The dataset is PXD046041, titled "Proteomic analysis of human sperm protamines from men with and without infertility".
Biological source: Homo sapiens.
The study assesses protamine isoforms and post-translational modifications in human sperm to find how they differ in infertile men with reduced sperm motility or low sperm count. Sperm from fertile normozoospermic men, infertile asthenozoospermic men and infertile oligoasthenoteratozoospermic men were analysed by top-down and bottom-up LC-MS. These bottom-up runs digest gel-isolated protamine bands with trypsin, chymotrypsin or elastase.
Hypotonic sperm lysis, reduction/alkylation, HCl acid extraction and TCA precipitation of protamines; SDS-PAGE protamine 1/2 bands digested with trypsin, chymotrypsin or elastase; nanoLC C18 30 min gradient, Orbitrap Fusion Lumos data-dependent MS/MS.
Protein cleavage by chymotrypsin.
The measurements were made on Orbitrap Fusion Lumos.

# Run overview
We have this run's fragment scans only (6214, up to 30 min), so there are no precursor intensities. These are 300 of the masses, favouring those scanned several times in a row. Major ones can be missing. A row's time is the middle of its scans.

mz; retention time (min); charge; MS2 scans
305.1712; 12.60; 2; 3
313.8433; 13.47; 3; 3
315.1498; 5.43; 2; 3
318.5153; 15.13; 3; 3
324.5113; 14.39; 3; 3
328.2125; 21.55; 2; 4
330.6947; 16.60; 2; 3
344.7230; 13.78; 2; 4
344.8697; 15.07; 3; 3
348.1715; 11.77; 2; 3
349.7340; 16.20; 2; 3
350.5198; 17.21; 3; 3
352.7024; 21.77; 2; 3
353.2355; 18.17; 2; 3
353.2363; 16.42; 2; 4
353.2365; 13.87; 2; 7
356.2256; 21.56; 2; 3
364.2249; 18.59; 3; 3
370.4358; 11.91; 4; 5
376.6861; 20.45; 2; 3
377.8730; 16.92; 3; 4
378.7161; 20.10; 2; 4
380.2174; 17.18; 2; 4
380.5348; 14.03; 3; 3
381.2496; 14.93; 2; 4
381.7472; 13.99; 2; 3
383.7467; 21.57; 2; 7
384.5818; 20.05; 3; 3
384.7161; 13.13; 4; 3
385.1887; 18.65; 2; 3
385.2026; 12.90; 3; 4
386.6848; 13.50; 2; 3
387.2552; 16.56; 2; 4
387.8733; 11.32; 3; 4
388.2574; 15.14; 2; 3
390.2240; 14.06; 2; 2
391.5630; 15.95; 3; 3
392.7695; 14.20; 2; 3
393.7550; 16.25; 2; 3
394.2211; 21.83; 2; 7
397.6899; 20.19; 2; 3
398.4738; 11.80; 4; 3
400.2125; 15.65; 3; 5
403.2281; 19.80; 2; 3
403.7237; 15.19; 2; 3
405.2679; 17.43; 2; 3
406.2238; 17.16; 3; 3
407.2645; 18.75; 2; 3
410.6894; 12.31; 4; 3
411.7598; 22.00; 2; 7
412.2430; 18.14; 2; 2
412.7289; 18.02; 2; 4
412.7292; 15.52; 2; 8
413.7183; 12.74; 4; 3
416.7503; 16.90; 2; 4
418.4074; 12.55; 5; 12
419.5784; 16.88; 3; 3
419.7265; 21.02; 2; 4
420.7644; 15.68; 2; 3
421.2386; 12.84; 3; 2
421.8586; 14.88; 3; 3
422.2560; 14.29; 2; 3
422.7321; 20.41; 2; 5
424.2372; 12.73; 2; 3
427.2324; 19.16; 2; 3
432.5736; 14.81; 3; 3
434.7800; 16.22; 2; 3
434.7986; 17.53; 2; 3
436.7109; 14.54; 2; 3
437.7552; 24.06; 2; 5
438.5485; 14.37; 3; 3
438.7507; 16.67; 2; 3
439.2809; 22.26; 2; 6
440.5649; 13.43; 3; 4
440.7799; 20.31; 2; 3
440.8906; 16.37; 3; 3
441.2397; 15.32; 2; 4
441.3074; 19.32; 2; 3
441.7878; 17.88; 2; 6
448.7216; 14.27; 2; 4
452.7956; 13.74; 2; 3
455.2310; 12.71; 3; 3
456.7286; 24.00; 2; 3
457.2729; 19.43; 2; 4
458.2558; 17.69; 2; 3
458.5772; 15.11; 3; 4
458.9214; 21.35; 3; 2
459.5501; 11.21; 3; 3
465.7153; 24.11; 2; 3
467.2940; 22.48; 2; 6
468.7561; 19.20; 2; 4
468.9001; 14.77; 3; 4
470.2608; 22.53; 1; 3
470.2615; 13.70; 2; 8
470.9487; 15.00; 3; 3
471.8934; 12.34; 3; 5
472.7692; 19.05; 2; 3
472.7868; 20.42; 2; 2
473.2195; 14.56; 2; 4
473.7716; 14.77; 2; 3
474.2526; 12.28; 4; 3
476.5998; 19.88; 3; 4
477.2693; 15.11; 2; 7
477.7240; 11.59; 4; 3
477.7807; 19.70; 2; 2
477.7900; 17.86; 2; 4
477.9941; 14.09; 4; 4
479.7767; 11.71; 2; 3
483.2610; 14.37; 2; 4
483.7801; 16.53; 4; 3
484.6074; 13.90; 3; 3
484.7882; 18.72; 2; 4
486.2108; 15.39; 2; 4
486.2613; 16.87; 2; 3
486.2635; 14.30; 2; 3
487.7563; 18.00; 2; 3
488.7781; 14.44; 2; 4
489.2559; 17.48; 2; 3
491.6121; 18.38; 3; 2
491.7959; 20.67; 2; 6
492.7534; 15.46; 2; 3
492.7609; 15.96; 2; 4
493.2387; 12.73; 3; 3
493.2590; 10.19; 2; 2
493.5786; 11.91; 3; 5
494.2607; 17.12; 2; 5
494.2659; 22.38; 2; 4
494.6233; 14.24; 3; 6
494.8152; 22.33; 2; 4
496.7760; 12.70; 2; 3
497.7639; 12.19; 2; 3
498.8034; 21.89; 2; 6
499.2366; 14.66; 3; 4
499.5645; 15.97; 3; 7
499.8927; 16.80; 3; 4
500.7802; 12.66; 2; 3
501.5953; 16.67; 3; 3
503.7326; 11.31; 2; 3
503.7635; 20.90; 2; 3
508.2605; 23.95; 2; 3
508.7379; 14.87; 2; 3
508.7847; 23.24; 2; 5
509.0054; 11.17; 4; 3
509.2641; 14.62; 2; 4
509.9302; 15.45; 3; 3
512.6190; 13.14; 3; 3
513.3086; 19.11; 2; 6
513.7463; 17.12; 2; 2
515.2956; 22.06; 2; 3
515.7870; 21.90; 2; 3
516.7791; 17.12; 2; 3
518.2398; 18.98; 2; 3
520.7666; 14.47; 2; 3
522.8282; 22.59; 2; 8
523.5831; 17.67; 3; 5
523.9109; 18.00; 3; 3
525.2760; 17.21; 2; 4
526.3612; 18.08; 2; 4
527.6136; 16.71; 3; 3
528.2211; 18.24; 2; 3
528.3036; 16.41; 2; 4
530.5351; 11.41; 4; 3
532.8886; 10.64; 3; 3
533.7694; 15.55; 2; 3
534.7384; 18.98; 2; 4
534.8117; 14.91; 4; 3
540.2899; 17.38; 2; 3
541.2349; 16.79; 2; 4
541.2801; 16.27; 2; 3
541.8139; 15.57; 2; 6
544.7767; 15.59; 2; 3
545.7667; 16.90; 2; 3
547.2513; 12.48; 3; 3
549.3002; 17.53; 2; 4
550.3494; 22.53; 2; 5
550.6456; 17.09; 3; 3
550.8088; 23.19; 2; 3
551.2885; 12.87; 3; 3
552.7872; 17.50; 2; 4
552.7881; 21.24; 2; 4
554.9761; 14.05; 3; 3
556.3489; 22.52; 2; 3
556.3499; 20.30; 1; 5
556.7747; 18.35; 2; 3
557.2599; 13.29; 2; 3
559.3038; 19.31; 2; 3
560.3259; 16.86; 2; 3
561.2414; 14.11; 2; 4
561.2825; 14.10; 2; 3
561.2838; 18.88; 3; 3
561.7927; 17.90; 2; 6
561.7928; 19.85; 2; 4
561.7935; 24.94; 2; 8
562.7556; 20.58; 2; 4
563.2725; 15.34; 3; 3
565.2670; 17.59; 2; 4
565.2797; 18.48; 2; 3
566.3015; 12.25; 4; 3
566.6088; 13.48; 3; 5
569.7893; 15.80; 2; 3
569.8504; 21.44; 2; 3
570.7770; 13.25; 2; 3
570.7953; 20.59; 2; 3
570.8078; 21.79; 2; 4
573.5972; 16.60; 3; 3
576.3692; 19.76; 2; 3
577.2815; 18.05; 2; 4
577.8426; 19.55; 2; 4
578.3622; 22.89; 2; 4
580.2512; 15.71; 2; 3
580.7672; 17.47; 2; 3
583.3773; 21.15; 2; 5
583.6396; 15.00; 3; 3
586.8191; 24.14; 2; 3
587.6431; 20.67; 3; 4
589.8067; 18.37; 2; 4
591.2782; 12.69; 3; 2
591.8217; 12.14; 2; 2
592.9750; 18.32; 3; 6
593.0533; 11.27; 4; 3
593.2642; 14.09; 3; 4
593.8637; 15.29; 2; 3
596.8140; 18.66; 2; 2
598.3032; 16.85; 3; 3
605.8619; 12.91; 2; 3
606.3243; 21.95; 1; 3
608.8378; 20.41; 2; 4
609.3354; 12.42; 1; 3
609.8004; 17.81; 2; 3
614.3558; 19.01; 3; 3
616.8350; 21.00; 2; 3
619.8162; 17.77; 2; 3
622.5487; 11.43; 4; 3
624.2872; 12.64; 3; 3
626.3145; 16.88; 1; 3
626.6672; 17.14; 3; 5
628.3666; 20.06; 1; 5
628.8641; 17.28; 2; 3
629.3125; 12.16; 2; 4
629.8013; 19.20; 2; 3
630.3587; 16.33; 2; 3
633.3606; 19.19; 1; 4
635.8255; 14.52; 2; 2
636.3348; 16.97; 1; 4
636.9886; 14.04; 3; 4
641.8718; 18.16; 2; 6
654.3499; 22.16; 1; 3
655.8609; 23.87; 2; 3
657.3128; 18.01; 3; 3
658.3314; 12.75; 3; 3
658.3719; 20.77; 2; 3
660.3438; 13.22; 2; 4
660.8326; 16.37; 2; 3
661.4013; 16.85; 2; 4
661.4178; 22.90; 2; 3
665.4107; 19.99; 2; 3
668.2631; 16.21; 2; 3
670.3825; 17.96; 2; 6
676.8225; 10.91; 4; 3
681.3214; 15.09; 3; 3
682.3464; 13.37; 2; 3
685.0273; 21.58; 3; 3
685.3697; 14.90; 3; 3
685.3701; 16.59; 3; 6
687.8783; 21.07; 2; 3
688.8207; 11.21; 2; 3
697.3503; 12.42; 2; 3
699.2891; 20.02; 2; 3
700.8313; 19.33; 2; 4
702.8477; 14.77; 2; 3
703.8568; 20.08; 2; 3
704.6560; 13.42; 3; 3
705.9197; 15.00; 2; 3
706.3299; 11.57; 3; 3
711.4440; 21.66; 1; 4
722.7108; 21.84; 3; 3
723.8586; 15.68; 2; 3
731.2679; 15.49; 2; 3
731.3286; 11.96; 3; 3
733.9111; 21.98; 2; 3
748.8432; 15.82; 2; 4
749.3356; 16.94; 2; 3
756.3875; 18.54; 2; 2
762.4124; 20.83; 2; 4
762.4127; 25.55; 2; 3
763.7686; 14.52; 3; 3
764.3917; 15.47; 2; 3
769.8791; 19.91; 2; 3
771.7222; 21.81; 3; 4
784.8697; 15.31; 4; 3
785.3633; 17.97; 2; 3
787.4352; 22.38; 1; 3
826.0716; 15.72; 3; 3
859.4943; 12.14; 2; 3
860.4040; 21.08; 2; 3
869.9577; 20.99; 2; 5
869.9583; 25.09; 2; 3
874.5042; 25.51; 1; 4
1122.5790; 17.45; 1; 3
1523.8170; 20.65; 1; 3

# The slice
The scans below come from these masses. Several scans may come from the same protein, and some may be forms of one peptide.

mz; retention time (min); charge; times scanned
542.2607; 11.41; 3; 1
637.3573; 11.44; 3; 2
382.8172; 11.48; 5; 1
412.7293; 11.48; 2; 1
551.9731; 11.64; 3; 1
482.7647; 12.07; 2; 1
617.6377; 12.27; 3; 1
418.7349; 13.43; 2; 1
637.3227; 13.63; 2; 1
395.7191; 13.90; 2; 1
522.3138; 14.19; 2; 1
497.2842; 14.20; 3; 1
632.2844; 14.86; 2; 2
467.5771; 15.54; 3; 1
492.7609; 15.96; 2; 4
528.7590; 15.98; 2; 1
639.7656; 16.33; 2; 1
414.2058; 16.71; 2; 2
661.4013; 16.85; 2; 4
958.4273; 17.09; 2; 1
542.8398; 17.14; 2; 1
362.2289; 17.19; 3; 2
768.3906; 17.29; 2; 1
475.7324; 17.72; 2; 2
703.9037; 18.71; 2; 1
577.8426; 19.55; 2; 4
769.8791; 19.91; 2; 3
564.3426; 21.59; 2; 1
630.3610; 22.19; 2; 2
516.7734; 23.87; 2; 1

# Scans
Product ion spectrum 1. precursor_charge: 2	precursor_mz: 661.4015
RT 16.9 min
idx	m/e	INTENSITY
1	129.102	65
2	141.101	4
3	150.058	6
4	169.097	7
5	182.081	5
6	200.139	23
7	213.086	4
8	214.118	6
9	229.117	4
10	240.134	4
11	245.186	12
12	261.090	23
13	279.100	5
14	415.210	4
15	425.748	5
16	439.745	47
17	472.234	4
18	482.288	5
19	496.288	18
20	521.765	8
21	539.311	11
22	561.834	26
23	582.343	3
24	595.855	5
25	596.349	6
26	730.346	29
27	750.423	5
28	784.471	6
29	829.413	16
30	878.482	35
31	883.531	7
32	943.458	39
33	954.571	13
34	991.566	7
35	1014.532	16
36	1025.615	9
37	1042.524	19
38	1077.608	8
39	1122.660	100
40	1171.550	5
ID: AKPAAVRSPAQIL (99%)
Protein: Kappa-casein (CSN3, P02668, Bos taurus), a common contaminant
Fragment ions: 1122.660 = y11, 561.834 = y11++, 200.139 = b2, 954.571 = y9, 245.186 = y2, 539.311 = b11++, 1025.615 = y10, 1077.608 = b11, 883.531 = y8, 784.471 = y7, 595.855 = b12++, 240.134 = int. PAA

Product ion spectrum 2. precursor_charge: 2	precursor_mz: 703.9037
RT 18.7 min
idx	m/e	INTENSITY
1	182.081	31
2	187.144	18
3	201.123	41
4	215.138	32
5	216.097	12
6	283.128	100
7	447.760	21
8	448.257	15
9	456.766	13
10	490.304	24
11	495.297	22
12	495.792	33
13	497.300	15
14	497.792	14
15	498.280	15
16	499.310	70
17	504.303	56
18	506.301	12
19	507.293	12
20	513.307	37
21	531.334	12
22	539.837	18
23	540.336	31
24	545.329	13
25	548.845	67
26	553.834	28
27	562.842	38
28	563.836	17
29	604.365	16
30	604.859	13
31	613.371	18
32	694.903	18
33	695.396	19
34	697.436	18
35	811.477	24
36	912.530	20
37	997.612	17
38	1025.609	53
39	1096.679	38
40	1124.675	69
ID: ELRKGINTLVTY (99%)
Protein: Cytochrome c oxidase subunit 5A, mitochondrial (COX5A, P20674)
Fragment ions: 283.128 = y2, 1124.675 = b10, 504.303 = b9-H2O++, 1025.609 = b9, 201.123 = int. VT, 562.842 = b10++, 1096.679 = a10, 513.307 = b9++, 215.138 = a2, 182.081 = y1, 553.834 = b10-H2O++, 811.477 = b7, 447.760 = b8-H2O++, 912.530 = b8, 695.396 = precursor-NH3++, 694.903 = precursor-H2O++, 697.436 = b6, 613.371 = b11++, 997.612 = a9, 604.365 = b11-H2O++, 448.257 = b8-NH3++, 456.766 = b8++, 604.859 = b11-NH3++, 216.097 = int. NT

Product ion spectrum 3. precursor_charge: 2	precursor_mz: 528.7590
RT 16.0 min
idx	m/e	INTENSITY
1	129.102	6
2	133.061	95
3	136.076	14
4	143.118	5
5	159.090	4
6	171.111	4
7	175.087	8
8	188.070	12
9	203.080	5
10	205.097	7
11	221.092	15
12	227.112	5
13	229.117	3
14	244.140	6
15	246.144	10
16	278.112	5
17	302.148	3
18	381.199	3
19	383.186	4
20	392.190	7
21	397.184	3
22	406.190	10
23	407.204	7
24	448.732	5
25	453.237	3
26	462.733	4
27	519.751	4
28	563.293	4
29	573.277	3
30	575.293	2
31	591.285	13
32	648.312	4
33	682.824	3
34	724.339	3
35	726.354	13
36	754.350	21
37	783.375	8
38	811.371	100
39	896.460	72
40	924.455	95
ID: SRYPSYGLN (99%)
Protein: Kappa-casein (CSN3, P02668, Bos taurus), a common contaminant
Fragment ions: 811.371 = b7, 924.455 = b8, 133.061 = y1, 896.460 = a8, 754.350 = b6, 221.092 = int. YG, 136.076 = imm(Y), 591.285 = b5, 726.354 = a6, 406.190 = b7++, 246.144 = y2, 783.375 = a7, 407.204 = b3, 244.140 = b2, 143.118 = int. GL-CO, 227.112 = b2-NH3, 462.733 = b8++, 563.293 = a5, 171.111 = int. GL, 519.751 = precursor-H2O++, 397.184 = b7-H2O++, 229.117 = y2-NH3, 573.277 = b5-H2O

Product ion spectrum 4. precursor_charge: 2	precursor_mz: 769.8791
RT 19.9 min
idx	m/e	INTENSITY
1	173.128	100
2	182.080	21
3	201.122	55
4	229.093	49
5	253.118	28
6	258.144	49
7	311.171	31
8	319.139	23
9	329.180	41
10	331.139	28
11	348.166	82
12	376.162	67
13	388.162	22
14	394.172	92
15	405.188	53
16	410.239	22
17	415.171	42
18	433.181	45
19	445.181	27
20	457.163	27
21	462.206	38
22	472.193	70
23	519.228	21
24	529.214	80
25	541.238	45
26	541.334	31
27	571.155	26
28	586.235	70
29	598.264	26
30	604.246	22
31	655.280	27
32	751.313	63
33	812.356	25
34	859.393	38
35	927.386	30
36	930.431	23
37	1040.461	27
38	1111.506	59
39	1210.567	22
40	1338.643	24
ID: TVGAVALDC(cm)KGNVAY (99%)
Protein: Isoaspartyl peptidase/L-asparaginase (ASRGL1, Q7L266)
Fragment ions: 173.128 = a2, 1111.506 = y10, 201.122 = b2, 258.144 = b3, 329.180 = b4, 311.171 = b4-H2O, 927.386 = y8, 253.118 = y2, 1040.461 = y9, 812.356 = y7, 1338.643 = y13, 410.239 = b5-H2O, 1210.567 = y11, 182.080 = y1

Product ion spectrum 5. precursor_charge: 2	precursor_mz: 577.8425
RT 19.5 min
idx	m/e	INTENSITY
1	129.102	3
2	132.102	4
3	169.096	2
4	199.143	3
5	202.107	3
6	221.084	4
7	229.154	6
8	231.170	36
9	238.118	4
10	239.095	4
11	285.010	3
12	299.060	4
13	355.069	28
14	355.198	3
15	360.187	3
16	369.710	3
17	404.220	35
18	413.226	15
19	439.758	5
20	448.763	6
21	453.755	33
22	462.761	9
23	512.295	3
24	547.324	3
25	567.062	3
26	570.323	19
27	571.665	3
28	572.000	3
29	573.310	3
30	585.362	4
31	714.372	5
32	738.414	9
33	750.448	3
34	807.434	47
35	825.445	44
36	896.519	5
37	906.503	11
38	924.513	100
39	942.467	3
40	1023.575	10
ID: SSGKPIPASVVL (99%)
Protein: A-kinase anchor protein 4 (AKAP4, Q5JQC9)
Fragment ions: 924.513 = b10, 807.434 = b9-H2O, 825.445 = b9, 231.170 = y2, 404.220 = b9-H2O++, 453.755 = b10-H2O++, 570.323 = b6, 413.226 = b9++, 906.503 = b10-H2O, 1023.575 = b11, 738.414 = b8, 462.761 = b10++, 896.519 = a10, 132.102 = y1, 585.362 = y6, 512.295 = b11++, 360.187 = b4, 355.198 = int. PASV, 369.710 = b8++, 199.143 = int. VV, 169.096 = int. PA

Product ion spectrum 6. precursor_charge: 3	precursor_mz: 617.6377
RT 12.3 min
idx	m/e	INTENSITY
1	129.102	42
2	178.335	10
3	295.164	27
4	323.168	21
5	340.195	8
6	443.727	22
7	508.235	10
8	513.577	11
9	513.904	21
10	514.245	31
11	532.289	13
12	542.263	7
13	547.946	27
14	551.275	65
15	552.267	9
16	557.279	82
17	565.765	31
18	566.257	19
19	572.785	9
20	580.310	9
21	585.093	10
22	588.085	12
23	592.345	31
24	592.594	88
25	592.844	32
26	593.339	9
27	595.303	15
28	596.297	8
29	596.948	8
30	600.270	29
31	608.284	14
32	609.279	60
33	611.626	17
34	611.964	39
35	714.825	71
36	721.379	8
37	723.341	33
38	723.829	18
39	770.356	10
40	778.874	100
ID: SRKRNEDEDSPNKLY (90%)
Protein: Large ribosomal subunit protein eL31 (RPL31, P62899)
Fragment ions: 778.874 = b13++, 714.825 = b12++, 609.279 = b10++, 611.964 = precursor-NH3+++, 565.765 = b9++, 600.270 = b10-H2O++, 295.164 = y2, 443.727 = b7++, 611.626 = precursor-H2O+++, 770.356 = b13-NH3++, 721.379 = y6, 340.195 = int. PNK

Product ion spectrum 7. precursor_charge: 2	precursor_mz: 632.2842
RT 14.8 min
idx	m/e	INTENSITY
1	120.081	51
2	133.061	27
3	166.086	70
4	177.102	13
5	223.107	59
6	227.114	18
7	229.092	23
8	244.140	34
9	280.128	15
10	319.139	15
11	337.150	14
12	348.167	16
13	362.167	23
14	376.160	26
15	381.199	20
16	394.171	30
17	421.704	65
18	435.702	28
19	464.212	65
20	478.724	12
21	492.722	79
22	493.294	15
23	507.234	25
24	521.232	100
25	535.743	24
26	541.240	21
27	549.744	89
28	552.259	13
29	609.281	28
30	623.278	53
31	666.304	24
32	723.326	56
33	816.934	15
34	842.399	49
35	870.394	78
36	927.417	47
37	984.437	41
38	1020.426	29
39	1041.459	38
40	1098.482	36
ID: SRHGGGGGGFGGGGF (99%)
Protein: Keratin, type II cytoskeletal 2 epidermal (KRT2, P35908) (or a close relative), a common contaminant
Fragment ions: 521.232 = b13++, 549.744 = b14++, 492.722 = b12++, 870.394 = b10, 166.086 = y1, 464.212 = b11++, 223.107 = y2, 723.326 = b9, 623.278 = precursor-H2O++, 120.081 = imm(F), 842.399 = a10, 927.417 = b11, 984.437 = b12, 1041.459 = b13, 1098.482 = b14, 244.140 = b2, 394.171 = y5, 1020.426 = y13, 609.281 = b7, 435.702 = b10++, 666.304 = b8, 362.167 = b9++, 229.092 = int. GGGG, 541.240 = y6, 381.199 = b3, 227.114 = b2-NH3, 319.139 = y4-H2O, 280.128 = y3, 337.150 = y4, 552.259 = b6

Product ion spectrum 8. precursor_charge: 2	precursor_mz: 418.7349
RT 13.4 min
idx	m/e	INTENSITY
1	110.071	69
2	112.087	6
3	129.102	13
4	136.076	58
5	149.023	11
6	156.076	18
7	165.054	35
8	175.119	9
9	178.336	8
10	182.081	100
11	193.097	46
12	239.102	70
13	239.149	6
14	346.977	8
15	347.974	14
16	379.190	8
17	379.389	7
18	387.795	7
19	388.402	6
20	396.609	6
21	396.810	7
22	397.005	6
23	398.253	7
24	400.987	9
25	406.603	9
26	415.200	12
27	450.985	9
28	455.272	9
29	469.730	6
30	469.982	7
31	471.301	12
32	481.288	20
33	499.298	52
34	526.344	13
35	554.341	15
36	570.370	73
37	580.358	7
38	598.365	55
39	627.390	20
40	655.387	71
ID: VRAATVGY (99%)
Protein: Isoaspartyl peptidase/L-asparaginase (ASRGL1, Q7L266)
Fragment ions: 182.081 = y1, 570.370 = a6, 655.387 = b7, 239.102 = y2, 136.076 = imm(Y), 598.365 = b6, 499.298 = b5, 481.288 = b5-H2O, 627.390 = a7, 471.301 = a5, 580.358 = b6-H2O, 398.253 = b4, 239.149 = b2-NH3, 112.087 = imm(R-NH3)

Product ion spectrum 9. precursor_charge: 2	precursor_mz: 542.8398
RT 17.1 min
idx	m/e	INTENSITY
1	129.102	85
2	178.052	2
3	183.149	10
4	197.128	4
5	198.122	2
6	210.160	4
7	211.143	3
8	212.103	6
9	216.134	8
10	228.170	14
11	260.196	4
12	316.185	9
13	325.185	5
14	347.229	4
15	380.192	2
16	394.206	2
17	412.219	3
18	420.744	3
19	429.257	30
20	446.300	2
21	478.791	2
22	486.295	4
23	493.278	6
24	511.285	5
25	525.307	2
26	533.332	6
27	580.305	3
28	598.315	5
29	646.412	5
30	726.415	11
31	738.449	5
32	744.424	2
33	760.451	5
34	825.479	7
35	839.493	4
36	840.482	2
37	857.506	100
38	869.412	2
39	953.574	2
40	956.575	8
ID: KVPNLSVSKL (99%)
Protein: Histone H1t (H1-6, P22492)
Fragment ions: 857.506 = y8, 429.257 = y8++, 228.170 = b2, 216.134 = int. SK, 956.575 = y9, 825.479 = b8, 212.103 = int. PN, 533.332 = y5, 325.185 = int. PNL, 738.449 = b7, 511.285 = int. PNLSV, 598.315 = int. PNLSVS, 760.451 = y7, 646.412 = y6, 210.160 = b2-H2O, 260.196 = y2, 347.229 = y3, 197.128 = int. VP, 839.493 = y8-H2O, 420.744 = y8-NH3++, 211.143 = b2-NH3, 412.219 = int. PNLS, 840.482 = y8-NH3, 953.574 = b9, 478.791 = y9++, 446.300 = y4, 198.122 = int. SK-H2O

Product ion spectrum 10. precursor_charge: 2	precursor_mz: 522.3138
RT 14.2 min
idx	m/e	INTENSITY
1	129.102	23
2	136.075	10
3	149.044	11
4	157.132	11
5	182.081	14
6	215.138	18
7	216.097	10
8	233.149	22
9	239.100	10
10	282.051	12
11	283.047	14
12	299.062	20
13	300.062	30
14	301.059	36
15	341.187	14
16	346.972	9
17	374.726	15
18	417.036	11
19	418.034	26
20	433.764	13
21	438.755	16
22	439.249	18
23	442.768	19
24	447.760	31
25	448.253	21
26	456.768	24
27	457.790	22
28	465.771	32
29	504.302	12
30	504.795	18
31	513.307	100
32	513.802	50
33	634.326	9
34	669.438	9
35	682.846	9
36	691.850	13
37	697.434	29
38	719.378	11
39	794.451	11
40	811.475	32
Compared with scan 2, this peptide measures about 363.18 Da lighter. The peaks in common include scan 2's b6, b7 and b8++.
ID: ELRKGINTL (98%)
Protein: Cytochrome c oxidase subunit 5A, mitochondrial (COX5A, P20674)
Fragment ions: 513.307 = precursor-H2O++, 513.802 = precursor-NH3++, 811.475 = b7, 447.760 = b8-H2O++, 697.434 = b6, 456.768 = b8++, 233.149 = y2, 457.790 = y8++, 448.253 = b8-NH3++, 215.138 = a2, 794.451 = b7-NH3, 216.097 = int. NT, 669.438 = a6

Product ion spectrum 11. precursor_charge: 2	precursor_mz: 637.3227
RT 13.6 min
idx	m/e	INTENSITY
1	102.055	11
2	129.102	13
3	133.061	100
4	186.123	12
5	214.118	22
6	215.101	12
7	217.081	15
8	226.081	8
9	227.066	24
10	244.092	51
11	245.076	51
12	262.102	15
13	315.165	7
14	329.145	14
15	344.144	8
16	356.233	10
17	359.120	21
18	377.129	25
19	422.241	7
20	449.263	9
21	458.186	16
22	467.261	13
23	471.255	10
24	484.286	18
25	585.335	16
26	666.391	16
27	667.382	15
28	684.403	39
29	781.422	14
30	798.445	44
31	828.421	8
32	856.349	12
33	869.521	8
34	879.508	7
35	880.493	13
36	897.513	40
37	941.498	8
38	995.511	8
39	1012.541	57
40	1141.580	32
ID: KNLQTVNVDEN (99%)
Protein: Large ribosomal subunit protein eL31 (RPL31, P62899)
Fragment ions: 133.061 = y1, 1012.541 = b9, 245.076 = y2-NH3, 244.092 = y2-H2O, 798.445 = b7, 897.513 = b8, 684.403 = b6, 1141.580 = b10, 377.129 = y3, 214.118 = int. VN, 359.120 = y3-H2O, 484.286 = b4, 666.391 = b6-H2O, 585.335 = b5, 458.186 = y4-H2O, 667.382 = b6-NH3, 262.102 = y2, 329.145 = int. NVD, 781.422 = b7-NH3, 880.493 = b8-NH3, 467.261 = b4-NH3, 215.101 = int. VD, 186.123 = int. VN-CO, 102.055 = imm(E), 356.233 = b3, 449.263 = b8++, 344.144 = int. VDE, 995.511 = b9-NH3, 869.521 = a8, 879.508 = b8-H2O, 315.165 = int. TVN

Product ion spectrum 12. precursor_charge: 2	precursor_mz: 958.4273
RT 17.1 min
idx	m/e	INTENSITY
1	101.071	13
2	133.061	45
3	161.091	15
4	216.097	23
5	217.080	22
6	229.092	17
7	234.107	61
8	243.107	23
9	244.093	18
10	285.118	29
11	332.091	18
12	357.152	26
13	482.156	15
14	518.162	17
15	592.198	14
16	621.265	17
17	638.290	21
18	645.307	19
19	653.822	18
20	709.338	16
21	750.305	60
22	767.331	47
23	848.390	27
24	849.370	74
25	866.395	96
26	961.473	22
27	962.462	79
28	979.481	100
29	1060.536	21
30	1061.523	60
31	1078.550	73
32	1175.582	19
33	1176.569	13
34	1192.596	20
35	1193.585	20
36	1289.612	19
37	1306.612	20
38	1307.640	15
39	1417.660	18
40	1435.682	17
ID: QDSLGHEVIVNNQC(cm)STN (99%)
Protein: A-kinase anchor protein 4 (AKAP4, Q5JQC9)
Fragment ions: 979.481 = b9, 866.395 = b8, 962.462 = b9-NH3, 849.370 = b8-NH3, 1078.550 = b10, 234.107 = y2, 750.305 = b7-NH3, 1061.523 = b10-NH3, 767.331 = b7, 133.061 = y1, 848.390 = b8-H2O, 357.152 = int. NNQ, 216.097 = a2, 243.107 = int. NQ, 961.473 = b9-H2O, 217.080 = y2-NH3, 1060.536 = b10-H2O, 638.290 = b6, 1192.596 = b11, 1175.582 = b11-NH3, 1289.612 = b12-NH3, 645.307 = b12-NH3++, 1417.660 = b13-NH3, 244.093 = b2, 653.822 = b12++, 518.162 = int. NNQC(cm), 229.092 = int. NN, 621.265 = b6-NH3, 709.338 = b13-NH3++, 482.156 = y4, 592.198 = y5-H2O, 101.071 = a1

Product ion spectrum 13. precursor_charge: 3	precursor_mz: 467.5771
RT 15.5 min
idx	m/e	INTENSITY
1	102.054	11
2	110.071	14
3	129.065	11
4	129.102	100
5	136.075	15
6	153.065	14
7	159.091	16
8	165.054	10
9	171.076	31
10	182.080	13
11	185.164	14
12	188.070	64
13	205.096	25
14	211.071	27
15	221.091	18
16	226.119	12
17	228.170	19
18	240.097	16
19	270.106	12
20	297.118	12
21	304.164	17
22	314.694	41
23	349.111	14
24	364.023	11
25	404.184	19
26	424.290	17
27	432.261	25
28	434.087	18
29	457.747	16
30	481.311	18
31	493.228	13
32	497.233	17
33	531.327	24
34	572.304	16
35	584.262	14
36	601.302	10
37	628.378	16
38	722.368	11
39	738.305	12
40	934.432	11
ID: EQKESNGPVKVW (99%)
Protein: Superoxide dismutase [Cu-Zn] (SOD1, P00441)
Fragment ions: 314.694 = y5++, 205.096 = y1, 432.261 = y3, 531.327 = y4, 304.164 = y2, 497.233 = b4-H2O, 424.290 = int. PVKV, 240.097 = b2-H2O, 628.378 = y5, 572.304 = y10++, 159.091 = imm(W), 584.262 = b5-H2O, 102.054 = a1

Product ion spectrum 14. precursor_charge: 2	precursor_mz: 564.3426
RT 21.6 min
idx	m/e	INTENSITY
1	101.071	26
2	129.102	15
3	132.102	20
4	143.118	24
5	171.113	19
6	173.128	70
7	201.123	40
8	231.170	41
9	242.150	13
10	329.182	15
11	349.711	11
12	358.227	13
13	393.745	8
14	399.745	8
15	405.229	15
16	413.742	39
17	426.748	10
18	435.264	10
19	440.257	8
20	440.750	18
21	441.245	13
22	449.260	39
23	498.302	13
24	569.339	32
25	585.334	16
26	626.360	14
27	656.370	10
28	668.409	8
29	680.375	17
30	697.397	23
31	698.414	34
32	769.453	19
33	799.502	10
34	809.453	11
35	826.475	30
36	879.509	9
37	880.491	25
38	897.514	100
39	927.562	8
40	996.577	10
ID: SLQKQLQAVL (99%)
Protein: A-kinase anchor protein 4 (AKAP4, Q5JQC9)
Fragment ions: 897.514 = b8, 173.128 = a2, 231.170 = y2, 201.123 = b2, 449.260 = b8++, 413.742 = b7++, 698.414 = b6, 826.475 = b7, 101.071 = imm(Q), 880.491 = b8-NH3, 143.118 = int. AV-CO, 132.102 = y1, 171.113 = int. AV, 440.750 = b8-NH3++, 585.334 = b5, 329.182 = b3, 405.229 = b7-NH3++, 498.302 = int. LQKQ, 441.245 = int. QLQA, 242.150 = int. LQ, 809.453 = b7-NH3, 349.711 = b6++, 799.502 = y7, 996.577 = b9, 879.509 = b8-H2O, 927.562 = y8

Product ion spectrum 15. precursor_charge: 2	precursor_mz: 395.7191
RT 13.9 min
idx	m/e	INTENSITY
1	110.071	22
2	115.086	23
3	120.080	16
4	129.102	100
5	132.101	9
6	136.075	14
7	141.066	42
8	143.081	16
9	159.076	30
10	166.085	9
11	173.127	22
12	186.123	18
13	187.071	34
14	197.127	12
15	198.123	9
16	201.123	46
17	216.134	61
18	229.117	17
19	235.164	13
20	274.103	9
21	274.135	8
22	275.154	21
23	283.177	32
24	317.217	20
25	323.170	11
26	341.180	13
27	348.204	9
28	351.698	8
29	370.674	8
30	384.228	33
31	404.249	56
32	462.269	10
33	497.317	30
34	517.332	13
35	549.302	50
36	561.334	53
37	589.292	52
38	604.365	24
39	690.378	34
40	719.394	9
ID: ADSISKGL (99%)
Protein: A-kinase anchor protein 4 (AKAP4, Q5JQC9)
Fragment ions: 404.249 = y4, 187.071 = b2, 159.076 = a2, 604.365 = y6, 317.217 = y3, 517.332 = y5, 719.394 = y7, 274.103 = b3, 132.101 = y1

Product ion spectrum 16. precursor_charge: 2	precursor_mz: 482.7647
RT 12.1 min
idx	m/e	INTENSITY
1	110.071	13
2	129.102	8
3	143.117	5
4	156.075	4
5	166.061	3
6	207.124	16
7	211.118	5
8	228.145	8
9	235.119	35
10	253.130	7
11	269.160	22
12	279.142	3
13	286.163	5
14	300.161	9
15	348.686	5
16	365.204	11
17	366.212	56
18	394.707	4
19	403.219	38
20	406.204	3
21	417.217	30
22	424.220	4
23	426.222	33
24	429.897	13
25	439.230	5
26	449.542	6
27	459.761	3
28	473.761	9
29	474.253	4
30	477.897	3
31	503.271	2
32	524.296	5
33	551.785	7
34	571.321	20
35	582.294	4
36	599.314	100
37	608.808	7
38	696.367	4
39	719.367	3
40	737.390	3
ID: ARHPHPHL (99%)
Protein: Kappa-casein (CSN3, P02668, Bos taurus), a common contaminant
Fragment ions: 599.314 = b5, 366.212 = y3, 235.119 = int. HP, 417.217 = b7++, 269.160 = y2, 571.321 = a5, 207.124 = int. HP-CO, 110.071 = imm(H), 365.204 = b3, 473.761 = precursor-H2O++, 300.161 = b5++, 228.145 = b2, 348.686 = b6++, 211.118 = b2-NH3, 474.253 = precursor-NH3++, 696.367 = b6, 582.294 = b5-NH3, 503.271 = y4

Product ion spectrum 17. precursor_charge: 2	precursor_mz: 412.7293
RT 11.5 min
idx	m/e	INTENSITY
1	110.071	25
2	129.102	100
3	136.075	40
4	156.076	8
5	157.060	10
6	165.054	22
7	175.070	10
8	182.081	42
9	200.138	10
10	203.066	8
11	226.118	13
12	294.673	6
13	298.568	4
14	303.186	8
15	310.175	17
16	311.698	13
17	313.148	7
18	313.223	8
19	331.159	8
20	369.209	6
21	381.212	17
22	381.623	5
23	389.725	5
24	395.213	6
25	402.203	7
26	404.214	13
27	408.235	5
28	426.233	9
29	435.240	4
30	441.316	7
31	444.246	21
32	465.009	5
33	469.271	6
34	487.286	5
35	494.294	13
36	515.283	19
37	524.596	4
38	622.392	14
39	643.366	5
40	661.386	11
ID: SDKIAKY (95%)
Protein: Kappa-casein (CSN3, P02668, Bos taurus), a common contaminant
Fragment ions: 182.081 = y1, 136.075 = imm(Y), 444.246 = b4, 515.283 = b5, 310.175 = y2, 381.212 = y3, 622.392 = y5, 494.294 = y4, 311.698 = y5++, 404.214 = precursor-NH3++, 175.070 = a2, 200.138 = int. AK, 426.233 = b4-H2O, 331.159 = b3, 303.186 = y5-NH3++, 313.223 = int. KIA, 203.066 = b2, 441.316 = int. KIAK, 313.148 = b3-H2O, 369.209 = y6++, 487.286 = a5, 643.366 = b6

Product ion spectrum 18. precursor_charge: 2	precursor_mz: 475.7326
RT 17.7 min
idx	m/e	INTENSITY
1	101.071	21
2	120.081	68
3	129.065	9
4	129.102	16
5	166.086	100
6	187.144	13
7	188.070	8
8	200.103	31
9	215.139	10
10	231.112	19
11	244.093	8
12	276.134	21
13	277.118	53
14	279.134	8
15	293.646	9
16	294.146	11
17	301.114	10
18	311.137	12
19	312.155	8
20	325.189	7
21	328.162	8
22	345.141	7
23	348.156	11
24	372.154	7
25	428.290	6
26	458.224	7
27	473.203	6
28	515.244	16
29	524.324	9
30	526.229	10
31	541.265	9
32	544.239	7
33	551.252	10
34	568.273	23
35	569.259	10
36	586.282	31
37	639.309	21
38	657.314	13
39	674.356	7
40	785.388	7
ID: LTDQGAAQF (99%)
Protein: Isoaspartyl peptidase/L-asparaginase (ASRGL1, Q7L266)
Fragment ions: 166.086 = y1, 120.081 = imm(F), 277.118 = y2-NH3, 586.282 = b6, 200.103 = int. AQ, 568.273 = b6-H2O, 101.071 = imm(Q), 276.134 = y2-H2O, 639.309 = b7-H2O, 515.244 = b5, 657.314 = b7, 187.144 = a2, 348.156 = y3-NH3, 294.146 = y2, 215.139 = b2, 301.114 = int. DQG, 569.259 = b6-NH3, 129.065 = int. GA, 328.162 = int. QGAA, 244.093 = int. DQ, 312.155 = b3-H2O, 345.141 = int. TDQ, 458.224 = b4, 372.154 = int. DQGA

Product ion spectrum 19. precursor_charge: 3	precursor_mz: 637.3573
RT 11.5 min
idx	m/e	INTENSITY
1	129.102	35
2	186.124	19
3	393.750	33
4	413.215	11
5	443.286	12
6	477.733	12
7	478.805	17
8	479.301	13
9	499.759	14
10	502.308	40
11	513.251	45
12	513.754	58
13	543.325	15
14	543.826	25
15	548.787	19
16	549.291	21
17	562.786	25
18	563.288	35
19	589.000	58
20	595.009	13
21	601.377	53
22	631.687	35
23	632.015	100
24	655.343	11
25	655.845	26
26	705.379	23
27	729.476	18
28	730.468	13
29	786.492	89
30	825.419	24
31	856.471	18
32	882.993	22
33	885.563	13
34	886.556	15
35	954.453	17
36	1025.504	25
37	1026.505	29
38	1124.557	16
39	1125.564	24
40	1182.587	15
ID: AKERQPDEAVGKVARKQ (90%)
Protein: A-kinase anchor protein 4 (AKAP4, Q5JQC9)
Fragment ions: 786.492 = y7, 601.377 = y5, 513.251 = b9++, 502.308 = y4, 631.687 = precursor-NH3+++, 563.288 = b10++ iso1, 393.750 = y7++, 1026.505 = b9 iso1, 562.786 = b10++, 1025.504 = b9, 825.419 = b7, 186.124 = int. GK, 729.476 = y6, 478.805 = y9++, 954.453 = b8, 1124.557 = b10, 543.325 = y10++, 885.563 = y8, 443.286 = y8++, 477.733 = b8++, 413.215 = b7++, 655.343 = b12++

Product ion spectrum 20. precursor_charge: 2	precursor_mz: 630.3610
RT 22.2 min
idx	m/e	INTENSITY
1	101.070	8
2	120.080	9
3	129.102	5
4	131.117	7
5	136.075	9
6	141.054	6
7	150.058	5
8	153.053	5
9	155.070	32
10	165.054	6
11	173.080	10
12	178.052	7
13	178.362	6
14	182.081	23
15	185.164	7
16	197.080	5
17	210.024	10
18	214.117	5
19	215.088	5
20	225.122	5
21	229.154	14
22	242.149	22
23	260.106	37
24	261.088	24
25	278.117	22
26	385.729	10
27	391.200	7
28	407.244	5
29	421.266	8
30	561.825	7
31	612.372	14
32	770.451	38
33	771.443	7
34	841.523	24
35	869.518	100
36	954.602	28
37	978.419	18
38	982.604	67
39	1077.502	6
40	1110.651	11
ID: VNRLSSLVIQM (99%)
Protein: A-kinase anchor protein 4 (AKAP4, Q5JQC9)
Fragment ions: 869.518 = b8, 982.604 = b9, 770.451 = b7, 260.106 = y2-H2O, 954.602 = a9, 261.088 = y2-NH3, 841.523 = a8, 278.117 = y2, 242.149 = int. IQ, 1110.651 = b10, 385.729 = b7++, 101.070 = imm(Q), 391.200 = y3, 214.117 = b2, 150.058 = y1

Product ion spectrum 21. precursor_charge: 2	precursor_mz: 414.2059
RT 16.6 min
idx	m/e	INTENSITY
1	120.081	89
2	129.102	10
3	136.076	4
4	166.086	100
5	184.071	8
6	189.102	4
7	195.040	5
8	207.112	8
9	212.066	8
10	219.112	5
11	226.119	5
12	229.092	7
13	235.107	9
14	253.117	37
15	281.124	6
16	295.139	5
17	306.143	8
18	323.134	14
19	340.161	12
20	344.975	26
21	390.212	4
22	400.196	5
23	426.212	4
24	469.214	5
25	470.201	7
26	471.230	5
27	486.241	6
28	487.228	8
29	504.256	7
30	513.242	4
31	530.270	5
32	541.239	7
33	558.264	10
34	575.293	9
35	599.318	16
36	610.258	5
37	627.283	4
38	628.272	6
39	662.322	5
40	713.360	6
ID: NNKFASF (99%)
Protein: Keratin, type II cytoskeletal 2 epidermal (KRT2, P35908) (or a close relative), a common contaminant
Fragment ions: 166.086 = y1, 120.081 = imm(F), 253.117 = y2, 599.318 = y5, 340.161 = b3-NH3, 558.264 = b5-NH3, 575.293 = b5, 235.107 = y2-H2O, 212.066 = b2-NH3, 487.228 = b4-NH3, 306.143 = y3-H2O, 504.256 = b4, 229.092 = b2, 486.241 = b4-H2O, 713.360 = y6, 662.322 = b6, 219.112 = int. FA, 390.212 = int. NKF

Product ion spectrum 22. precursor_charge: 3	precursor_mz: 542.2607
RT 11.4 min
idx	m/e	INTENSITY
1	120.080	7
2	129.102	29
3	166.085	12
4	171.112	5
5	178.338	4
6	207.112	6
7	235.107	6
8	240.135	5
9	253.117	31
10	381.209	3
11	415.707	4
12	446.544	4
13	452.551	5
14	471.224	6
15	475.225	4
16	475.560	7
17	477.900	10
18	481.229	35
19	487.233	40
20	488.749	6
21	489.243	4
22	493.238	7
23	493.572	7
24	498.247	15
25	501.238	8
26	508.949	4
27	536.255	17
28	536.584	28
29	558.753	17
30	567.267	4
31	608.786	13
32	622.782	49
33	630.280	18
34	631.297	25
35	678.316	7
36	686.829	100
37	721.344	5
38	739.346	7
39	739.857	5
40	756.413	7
ID: RGTGEESREGGQKSF (90%)
Protein: A-kinase anchor protein 4 (AKAP4, Q5JQC9)
Fragment ions: 686.829 = b13++, 622.782 = b12++, 253.117 = y2, 536.584 = precursor-NH3+++, 630.280 = b6, 536.255 = precursor-H2O+++, 558.753 = b11++, 498.247 = y9++, 166.085 = y1, 501.238 = b5, 678.316 = b13-NH3++, 120.080 = imm(F), 235.107 = y2-H2O, 721.344 = b14-H2O++, 489.243 = y9-H2O++, 381.209 = y3

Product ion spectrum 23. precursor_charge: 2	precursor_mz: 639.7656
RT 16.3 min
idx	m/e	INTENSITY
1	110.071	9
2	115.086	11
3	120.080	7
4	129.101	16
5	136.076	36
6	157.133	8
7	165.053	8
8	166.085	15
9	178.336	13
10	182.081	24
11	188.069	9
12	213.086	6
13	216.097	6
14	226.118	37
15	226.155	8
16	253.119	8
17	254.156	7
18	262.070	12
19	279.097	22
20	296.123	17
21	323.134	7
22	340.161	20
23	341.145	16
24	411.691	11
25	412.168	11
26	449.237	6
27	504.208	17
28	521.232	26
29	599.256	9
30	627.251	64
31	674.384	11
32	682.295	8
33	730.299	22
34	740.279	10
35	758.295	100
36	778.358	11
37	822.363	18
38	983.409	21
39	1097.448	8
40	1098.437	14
ID: C(cm)IHSGAMPQNY (99%)
Protein: A-kinase anchor protein 4 (AKAP4, Q5JQC9)
Fragment ions: 758.295 = b7, 627.251 = b6, 226.118 = int. PQ, 136.076 = imm(Y), 521.232 = y4, 182.081 = y1, 730.299 = a7, 279.097 = y2-NH3, 983.409 = b9, 340.161 = int. PQN, 504.208 = y4-NH3, 296.123 = y2, 412.168 = b3, 740.279 = b7-H2O, 599.256 = a6, 110.071 = imm(H), 1097.448 = b10, 216.097 = int. SGA

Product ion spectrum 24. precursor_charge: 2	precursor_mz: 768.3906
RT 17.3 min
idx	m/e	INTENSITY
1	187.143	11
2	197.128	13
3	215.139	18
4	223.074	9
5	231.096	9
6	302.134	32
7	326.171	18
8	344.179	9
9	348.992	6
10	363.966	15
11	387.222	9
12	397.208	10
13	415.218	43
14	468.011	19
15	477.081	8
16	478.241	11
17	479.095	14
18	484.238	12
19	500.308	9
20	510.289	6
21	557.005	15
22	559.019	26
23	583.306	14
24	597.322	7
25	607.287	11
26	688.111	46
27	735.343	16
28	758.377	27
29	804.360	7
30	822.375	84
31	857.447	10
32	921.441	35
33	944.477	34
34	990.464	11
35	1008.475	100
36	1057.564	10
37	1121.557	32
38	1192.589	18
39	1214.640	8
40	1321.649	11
ID: ITEALSVSQERVGM(ox) (99%)
Protein: Histone H1t (H1-6, P22492)
Fragment ions: 1008.475 = y9, 822.375 = y7, 415.218 = b4, 921.441 = y8, 944.477 = y9-CH4SO, 1121.557 = y10, 302.134 = int. TEA, 758.377 = y7-CH4SO, 1192.589 = y11, 326.171 = b3-H2O, 215.139 = b2, 735.343 = y6, 197.128 = b2-H2O, 990.464 = y9-H2O, 1321.649 = y12, 187.143 = a2, 607.287 = y5, 478.241 = y4, 1057.564 = y10-CH4SO, 397.208 = b4-H2O, 857.447 = y8-CH4SO, 387.222 = a4, 344.179 = b3, 231.096 = int. TE, 223.074 = y2, 1214.640 = b11, 597.322 = b6-H2O, 804.360 = y7-H2O, 510.289 = b5-H2O

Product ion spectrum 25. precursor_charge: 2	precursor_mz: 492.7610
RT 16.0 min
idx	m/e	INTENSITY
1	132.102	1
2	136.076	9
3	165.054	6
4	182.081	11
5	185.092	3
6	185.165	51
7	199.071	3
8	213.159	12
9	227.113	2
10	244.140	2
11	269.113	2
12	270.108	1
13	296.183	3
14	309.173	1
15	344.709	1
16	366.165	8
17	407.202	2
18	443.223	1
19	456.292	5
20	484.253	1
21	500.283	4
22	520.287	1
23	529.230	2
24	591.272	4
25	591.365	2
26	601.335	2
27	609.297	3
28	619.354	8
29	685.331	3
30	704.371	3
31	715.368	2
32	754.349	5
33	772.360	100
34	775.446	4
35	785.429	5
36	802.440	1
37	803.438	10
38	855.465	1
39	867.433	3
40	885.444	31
ID: VLSRYPSY (98%)
Protein: Kappa-casein (CSN3, P02668, Bos taurus), a common contaminant
Fragment ions: 772.360 = y6, 185.165 = a2, 885.444 = y7, 213.159 = b2, 182.081 = y1, 803.438 = b7, 136.076 = imm(Y), 366.165 = y3, 619.354 = b5, 456.292 = b4, 754.349 = y6-H2O, 785.429 = b7-H2O, 775.446 = a7, 867.433 = y7-H2O, 685.331 = y5, 185.092 = int. PS, 407.202 = int. SRY, 529.230 = y4, 244.140 = int. SR, 269.113 = y2, 520.287 = int. LSRY, 443.223 = y7++

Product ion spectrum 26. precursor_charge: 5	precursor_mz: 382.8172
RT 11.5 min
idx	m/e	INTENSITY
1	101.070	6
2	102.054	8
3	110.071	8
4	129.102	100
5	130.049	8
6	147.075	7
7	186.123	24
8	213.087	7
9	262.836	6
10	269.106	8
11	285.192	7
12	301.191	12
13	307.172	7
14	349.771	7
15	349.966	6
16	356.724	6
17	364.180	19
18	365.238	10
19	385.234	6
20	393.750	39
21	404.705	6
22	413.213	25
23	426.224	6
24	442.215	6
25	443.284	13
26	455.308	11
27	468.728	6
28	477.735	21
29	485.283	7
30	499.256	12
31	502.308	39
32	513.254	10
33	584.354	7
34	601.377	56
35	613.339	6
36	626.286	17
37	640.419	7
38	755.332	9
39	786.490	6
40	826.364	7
Same neutral mass as scan 19, at another charge and at about the same time. Shared peaks include that scan's b7++, b8++, b9++, y4, y5, y7, y7++ and y8++.
ID: AKERQPDEAVGKVARKQ (98%)
Protein: A-kinase anchor protein 4 (AKAP4, Q5JQC9)
Fragment ions: 601.377 = y5, 502.308 = y4, 393.750 = y7++, 413.213 = b7++, 186.123 = int. GK, 477.735 = b8++, 443.284 = y8++, 301.191 = y5++, 455.308 = int. KVAR, 513.254 = b9++, 365.238 = y6++, 102.054 = imm(E), 130.049 = y1-NH3, 285.192 = int. VGK, 147.075 = y1, 485.283 = b4, 307.172 = b5++, 584.354 = y5-NH3, 213.087 = int. PD, 262.836 = y7+++, 786.490 = y7, 613.339 = b5, 385.234 = y7-NH3++, 101.070 = imm(Q), 356.724 = y6-NH3++, 468.728 = b8-H2O++, 404.705 = b7-NH3++

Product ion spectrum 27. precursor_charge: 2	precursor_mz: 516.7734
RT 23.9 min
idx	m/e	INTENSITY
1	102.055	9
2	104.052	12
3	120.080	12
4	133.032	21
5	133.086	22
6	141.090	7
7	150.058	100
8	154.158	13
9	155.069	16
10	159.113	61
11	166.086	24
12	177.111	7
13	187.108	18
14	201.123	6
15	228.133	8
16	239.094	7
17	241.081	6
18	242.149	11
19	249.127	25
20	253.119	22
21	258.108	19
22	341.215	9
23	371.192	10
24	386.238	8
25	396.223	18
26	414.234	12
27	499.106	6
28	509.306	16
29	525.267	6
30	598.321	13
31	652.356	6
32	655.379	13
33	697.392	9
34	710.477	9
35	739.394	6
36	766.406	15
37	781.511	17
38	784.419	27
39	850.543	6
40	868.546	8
ID: SVGGLLQEVM (99%)
Protein: A-kinase anchor protein 4 (AKAP4, Q5JQC9)
Fragment ions: 150.058 = y1, 159.113 = a2, 784.419 = b8, 249.127 = y2, 258.108 = int. QE, 396.223 = b5-H2O, 187.108 = b2, 509.306 = b6-H2O, 766.406 = b8-H2O, 655.379 = b7, 414.234 = b5, 104.052 = imm(M), 242.149 = int. LQ, 371.192 = int. LQE, 102.055 = imm(E), 228.133 = int. GGL, 386.238 = a5

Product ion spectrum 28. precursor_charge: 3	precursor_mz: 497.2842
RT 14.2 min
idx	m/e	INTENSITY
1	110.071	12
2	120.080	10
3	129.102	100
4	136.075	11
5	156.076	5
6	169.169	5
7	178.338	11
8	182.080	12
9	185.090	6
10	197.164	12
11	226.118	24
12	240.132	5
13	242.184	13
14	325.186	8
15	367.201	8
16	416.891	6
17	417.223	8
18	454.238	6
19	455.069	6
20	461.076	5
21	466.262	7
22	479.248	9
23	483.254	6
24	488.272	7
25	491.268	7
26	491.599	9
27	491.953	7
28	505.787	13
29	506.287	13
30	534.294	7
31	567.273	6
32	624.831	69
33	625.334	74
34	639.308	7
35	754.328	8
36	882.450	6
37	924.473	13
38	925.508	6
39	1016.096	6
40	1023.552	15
ID: KLPQVSAKAAEKGY (90%)
Protein: A-kinase anchor protein 4 (AKAP4, Q5JQC9)
Fragment ions: 625.334 = y12++ iso1, 624.831 = y12++, 1023.552 = y10, 242.184 = b2, 924.473 = y9, 182.080 = y1, 136.075 = imm(Y), 491.599 = precursor-NH3+++, 325.186 = int. PQV, 367.201 = y3, 417.223 = y12+++ iso1, 491.268 = precursor-H2O+++, 567.273 = y5, 483.254 = int. PQVSA, 416.891 = y12+++

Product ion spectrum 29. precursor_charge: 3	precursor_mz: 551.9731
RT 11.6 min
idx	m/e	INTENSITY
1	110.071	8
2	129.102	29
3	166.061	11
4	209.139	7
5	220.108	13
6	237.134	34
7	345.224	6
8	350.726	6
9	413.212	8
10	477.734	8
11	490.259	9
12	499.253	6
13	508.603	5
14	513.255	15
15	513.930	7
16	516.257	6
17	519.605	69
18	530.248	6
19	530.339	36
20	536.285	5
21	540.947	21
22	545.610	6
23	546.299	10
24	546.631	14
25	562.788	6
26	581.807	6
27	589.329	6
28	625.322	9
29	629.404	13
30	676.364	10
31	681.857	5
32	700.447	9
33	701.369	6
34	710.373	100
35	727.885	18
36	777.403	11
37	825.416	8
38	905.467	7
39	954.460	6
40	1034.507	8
Against scan 26, this peptide measures about 256.15 Da lighter. Shared peaks include that scan's b7++, b8++ and b9++. Moved by the same mass: scan 26's y5 to 345.224 (y3 here), y7 to 530.339 (y5 here).
ID: AKERQPDEAVGKVAR (90%)
Protein: A-kinase anchor protein 4 (AKAP4, Q5JQC9)
Fragment ions: 530.339 = y5, 727.885 = y13++, 513.255 = b9++, 546.631 = precursor-NH3+++ iso1, 629.404 = y6, 546.299 = precursor-NH3+++, 700.447 = y7, 825.416 = b7, 413.212 = b7++, 477.734 = b8++, 954.460 = b8, 350.726 = y7++, 562.788 = b10++, 345.224 = y3

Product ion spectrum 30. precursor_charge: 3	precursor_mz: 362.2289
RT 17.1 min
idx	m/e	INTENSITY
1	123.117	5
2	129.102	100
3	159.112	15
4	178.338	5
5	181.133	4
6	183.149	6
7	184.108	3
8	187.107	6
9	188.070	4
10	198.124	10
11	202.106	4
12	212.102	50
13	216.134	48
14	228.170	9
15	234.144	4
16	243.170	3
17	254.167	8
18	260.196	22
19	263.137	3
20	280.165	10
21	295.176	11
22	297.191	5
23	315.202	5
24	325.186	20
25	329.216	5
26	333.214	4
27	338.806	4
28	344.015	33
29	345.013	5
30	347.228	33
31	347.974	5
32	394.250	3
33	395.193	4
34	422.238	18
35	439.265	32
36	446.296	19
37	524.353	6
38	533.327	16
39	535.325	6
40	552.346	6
Same neutral mass as scan 9, at another charge and at about the same time. Shared peaks include that scan's b2, y2, y3, y4 and y5.
ID: KVPNLSVSKL (99%)
Protein: Histone H1t (H1-6, P22492)
Fragment ions: 347.228 = y3, 439.265 = b4, 260.196 = y2, 325.186 = int. PNL, 446.296 = y4, 422.238 = b4-NH3, 533.327 = y5, 228.170 = b2, 552.346 = b5, 535.325 = b5-NH3, 524.353 = a5, 315.202 = int. VSK, 329.216 = y3-H2O, 297.191 = int. VSK-H2O, 243.170 = y2-NH3

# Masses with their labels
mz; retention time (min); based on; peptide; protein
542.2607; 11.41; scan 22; RGTGEESREGGQKSF; AKAP4
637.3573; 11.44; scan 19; AKERQPDEAVGKVARKQ; AKAP4
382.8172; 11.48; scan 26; AKERQPDEAVGKVARKQ; AKAP4
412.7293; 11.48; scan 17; SDKIAKY; CSN3 of Bos taurus, a contaminant
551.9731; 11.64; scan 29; AKERQPDEAVGKVAR; AKAP4
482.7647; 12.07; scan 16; ARHPHPHL; CSN3 of Bos taurus, a contaminant
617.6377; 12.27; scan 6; SRKRNEDEDSPNKLY; RPL31
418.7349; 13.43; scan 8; VRAATVGY; ASRGL1
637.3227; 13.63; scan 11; KNLQTVNVDEN; RPL31
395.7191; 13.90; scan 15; ADSISKGL; AKAP4
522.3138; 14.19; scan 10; ELRKGINTL; COX5A
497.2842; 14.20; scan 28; KLPQVSAKAAEKGY; AKAP4
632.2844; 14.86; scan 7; SRHGGGGGGFGGGGF; KRT2 (or a close relative), a contaminant
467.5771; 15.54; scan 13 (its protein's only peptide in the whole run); EQKESNGPVKVW; SOD1 (rests on one peptide)
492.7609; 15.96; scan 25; VLSRYPSY; CSN3 of Bos taurus, a contaminant
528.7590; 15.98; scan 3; SRYPSYGLN; CSN3 of Bos taurus, a contaminant
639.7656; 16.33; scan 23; C(cm)IHSGAMPQNY; AKAP4
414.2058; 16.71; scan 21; NNKFASF; KRT2 (or a close relative), a contaminant
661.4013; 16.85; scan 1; AKPAAVRSPAQIL; CSN3 of Bos taurus, a contaminant
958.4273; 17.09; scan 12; QDSLGHEVIVNNQC(cm)STN; AKAP4
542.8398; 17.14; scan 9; KVPNLSVSKL; H1-6
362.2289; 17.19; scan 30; KVPNLSVSKL; H1-6
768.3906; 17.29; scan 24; ITEALSVSQERVGM(ox); H1-6
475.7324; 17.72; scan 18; LTDQGAAQF; ASRGL1
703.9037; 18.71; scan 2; ELRKGINTLVTY; COX5A
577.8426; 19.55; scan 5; SSGKPIPASVVL; AKAP4
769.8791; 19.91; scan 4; TVGAVALDC(cm)KGNVAY; ASRGL1
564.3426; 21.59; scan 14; SLQKQLQAVL; AKAP4
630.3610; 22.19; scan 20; VNRLSSLVIQM; AKAP4
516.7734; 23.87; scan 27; SVGGLLQEVM; AKAP4

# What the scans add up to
- Scans 1, 3, 16, 17 and 25: 5 peptides of Kappa-casein (CSN3, P02668, Bos taurus), a common contaminant. These scans cover residues 40-46, 52-62, 83-95 and 117-124 of its 190 residues.
- Scans 2 and 10: 2 peptides of Cytochrome c oxidase subunit 5A, mitochondrial (COX5A, P20674). These scans cover residues 69-80 of its 150 residues.
- Scans 4, 8 and 18: 3 peptides of Isoaspartyl peptidase/L-asparaginase (ASRGL1, Q7L266). These scans cover residues 28-35, 117-125 and 168-182 of its 308 residues.
- Scans 5, 12, 14, 15, 19, 20, 22, 23, 26, 27, 28 and 29: 11 peptides of A-kinase anchor protein 4 (AKAP4, Q5JQC9). These scans cover residues 221-231, 287-301, 326-333, 356-367, 741-778, 803-826 and 829-845 of its 854 residues.
- Scans 6 and 11: 2 peptides of Large ribosomal subunit protein eL31 (RPL31, P62899). These scans cover residues 89-103 and 115-125 of its 125 residues.
- Scans 7 and 21: 2 peptides of Keratin, type II cytoskeletal 2 epidermal (KRT2, P35908), a common contaminant. These scans cover residues 44-58 and 186-192 of its 639 residues. 1 of the peptides could also come from a close relative.
- Scans 9, 24 and 30: 2 peptides of Histone H1t (H1-6, P22492). These scans cover residues 38-61 of its 207 residues.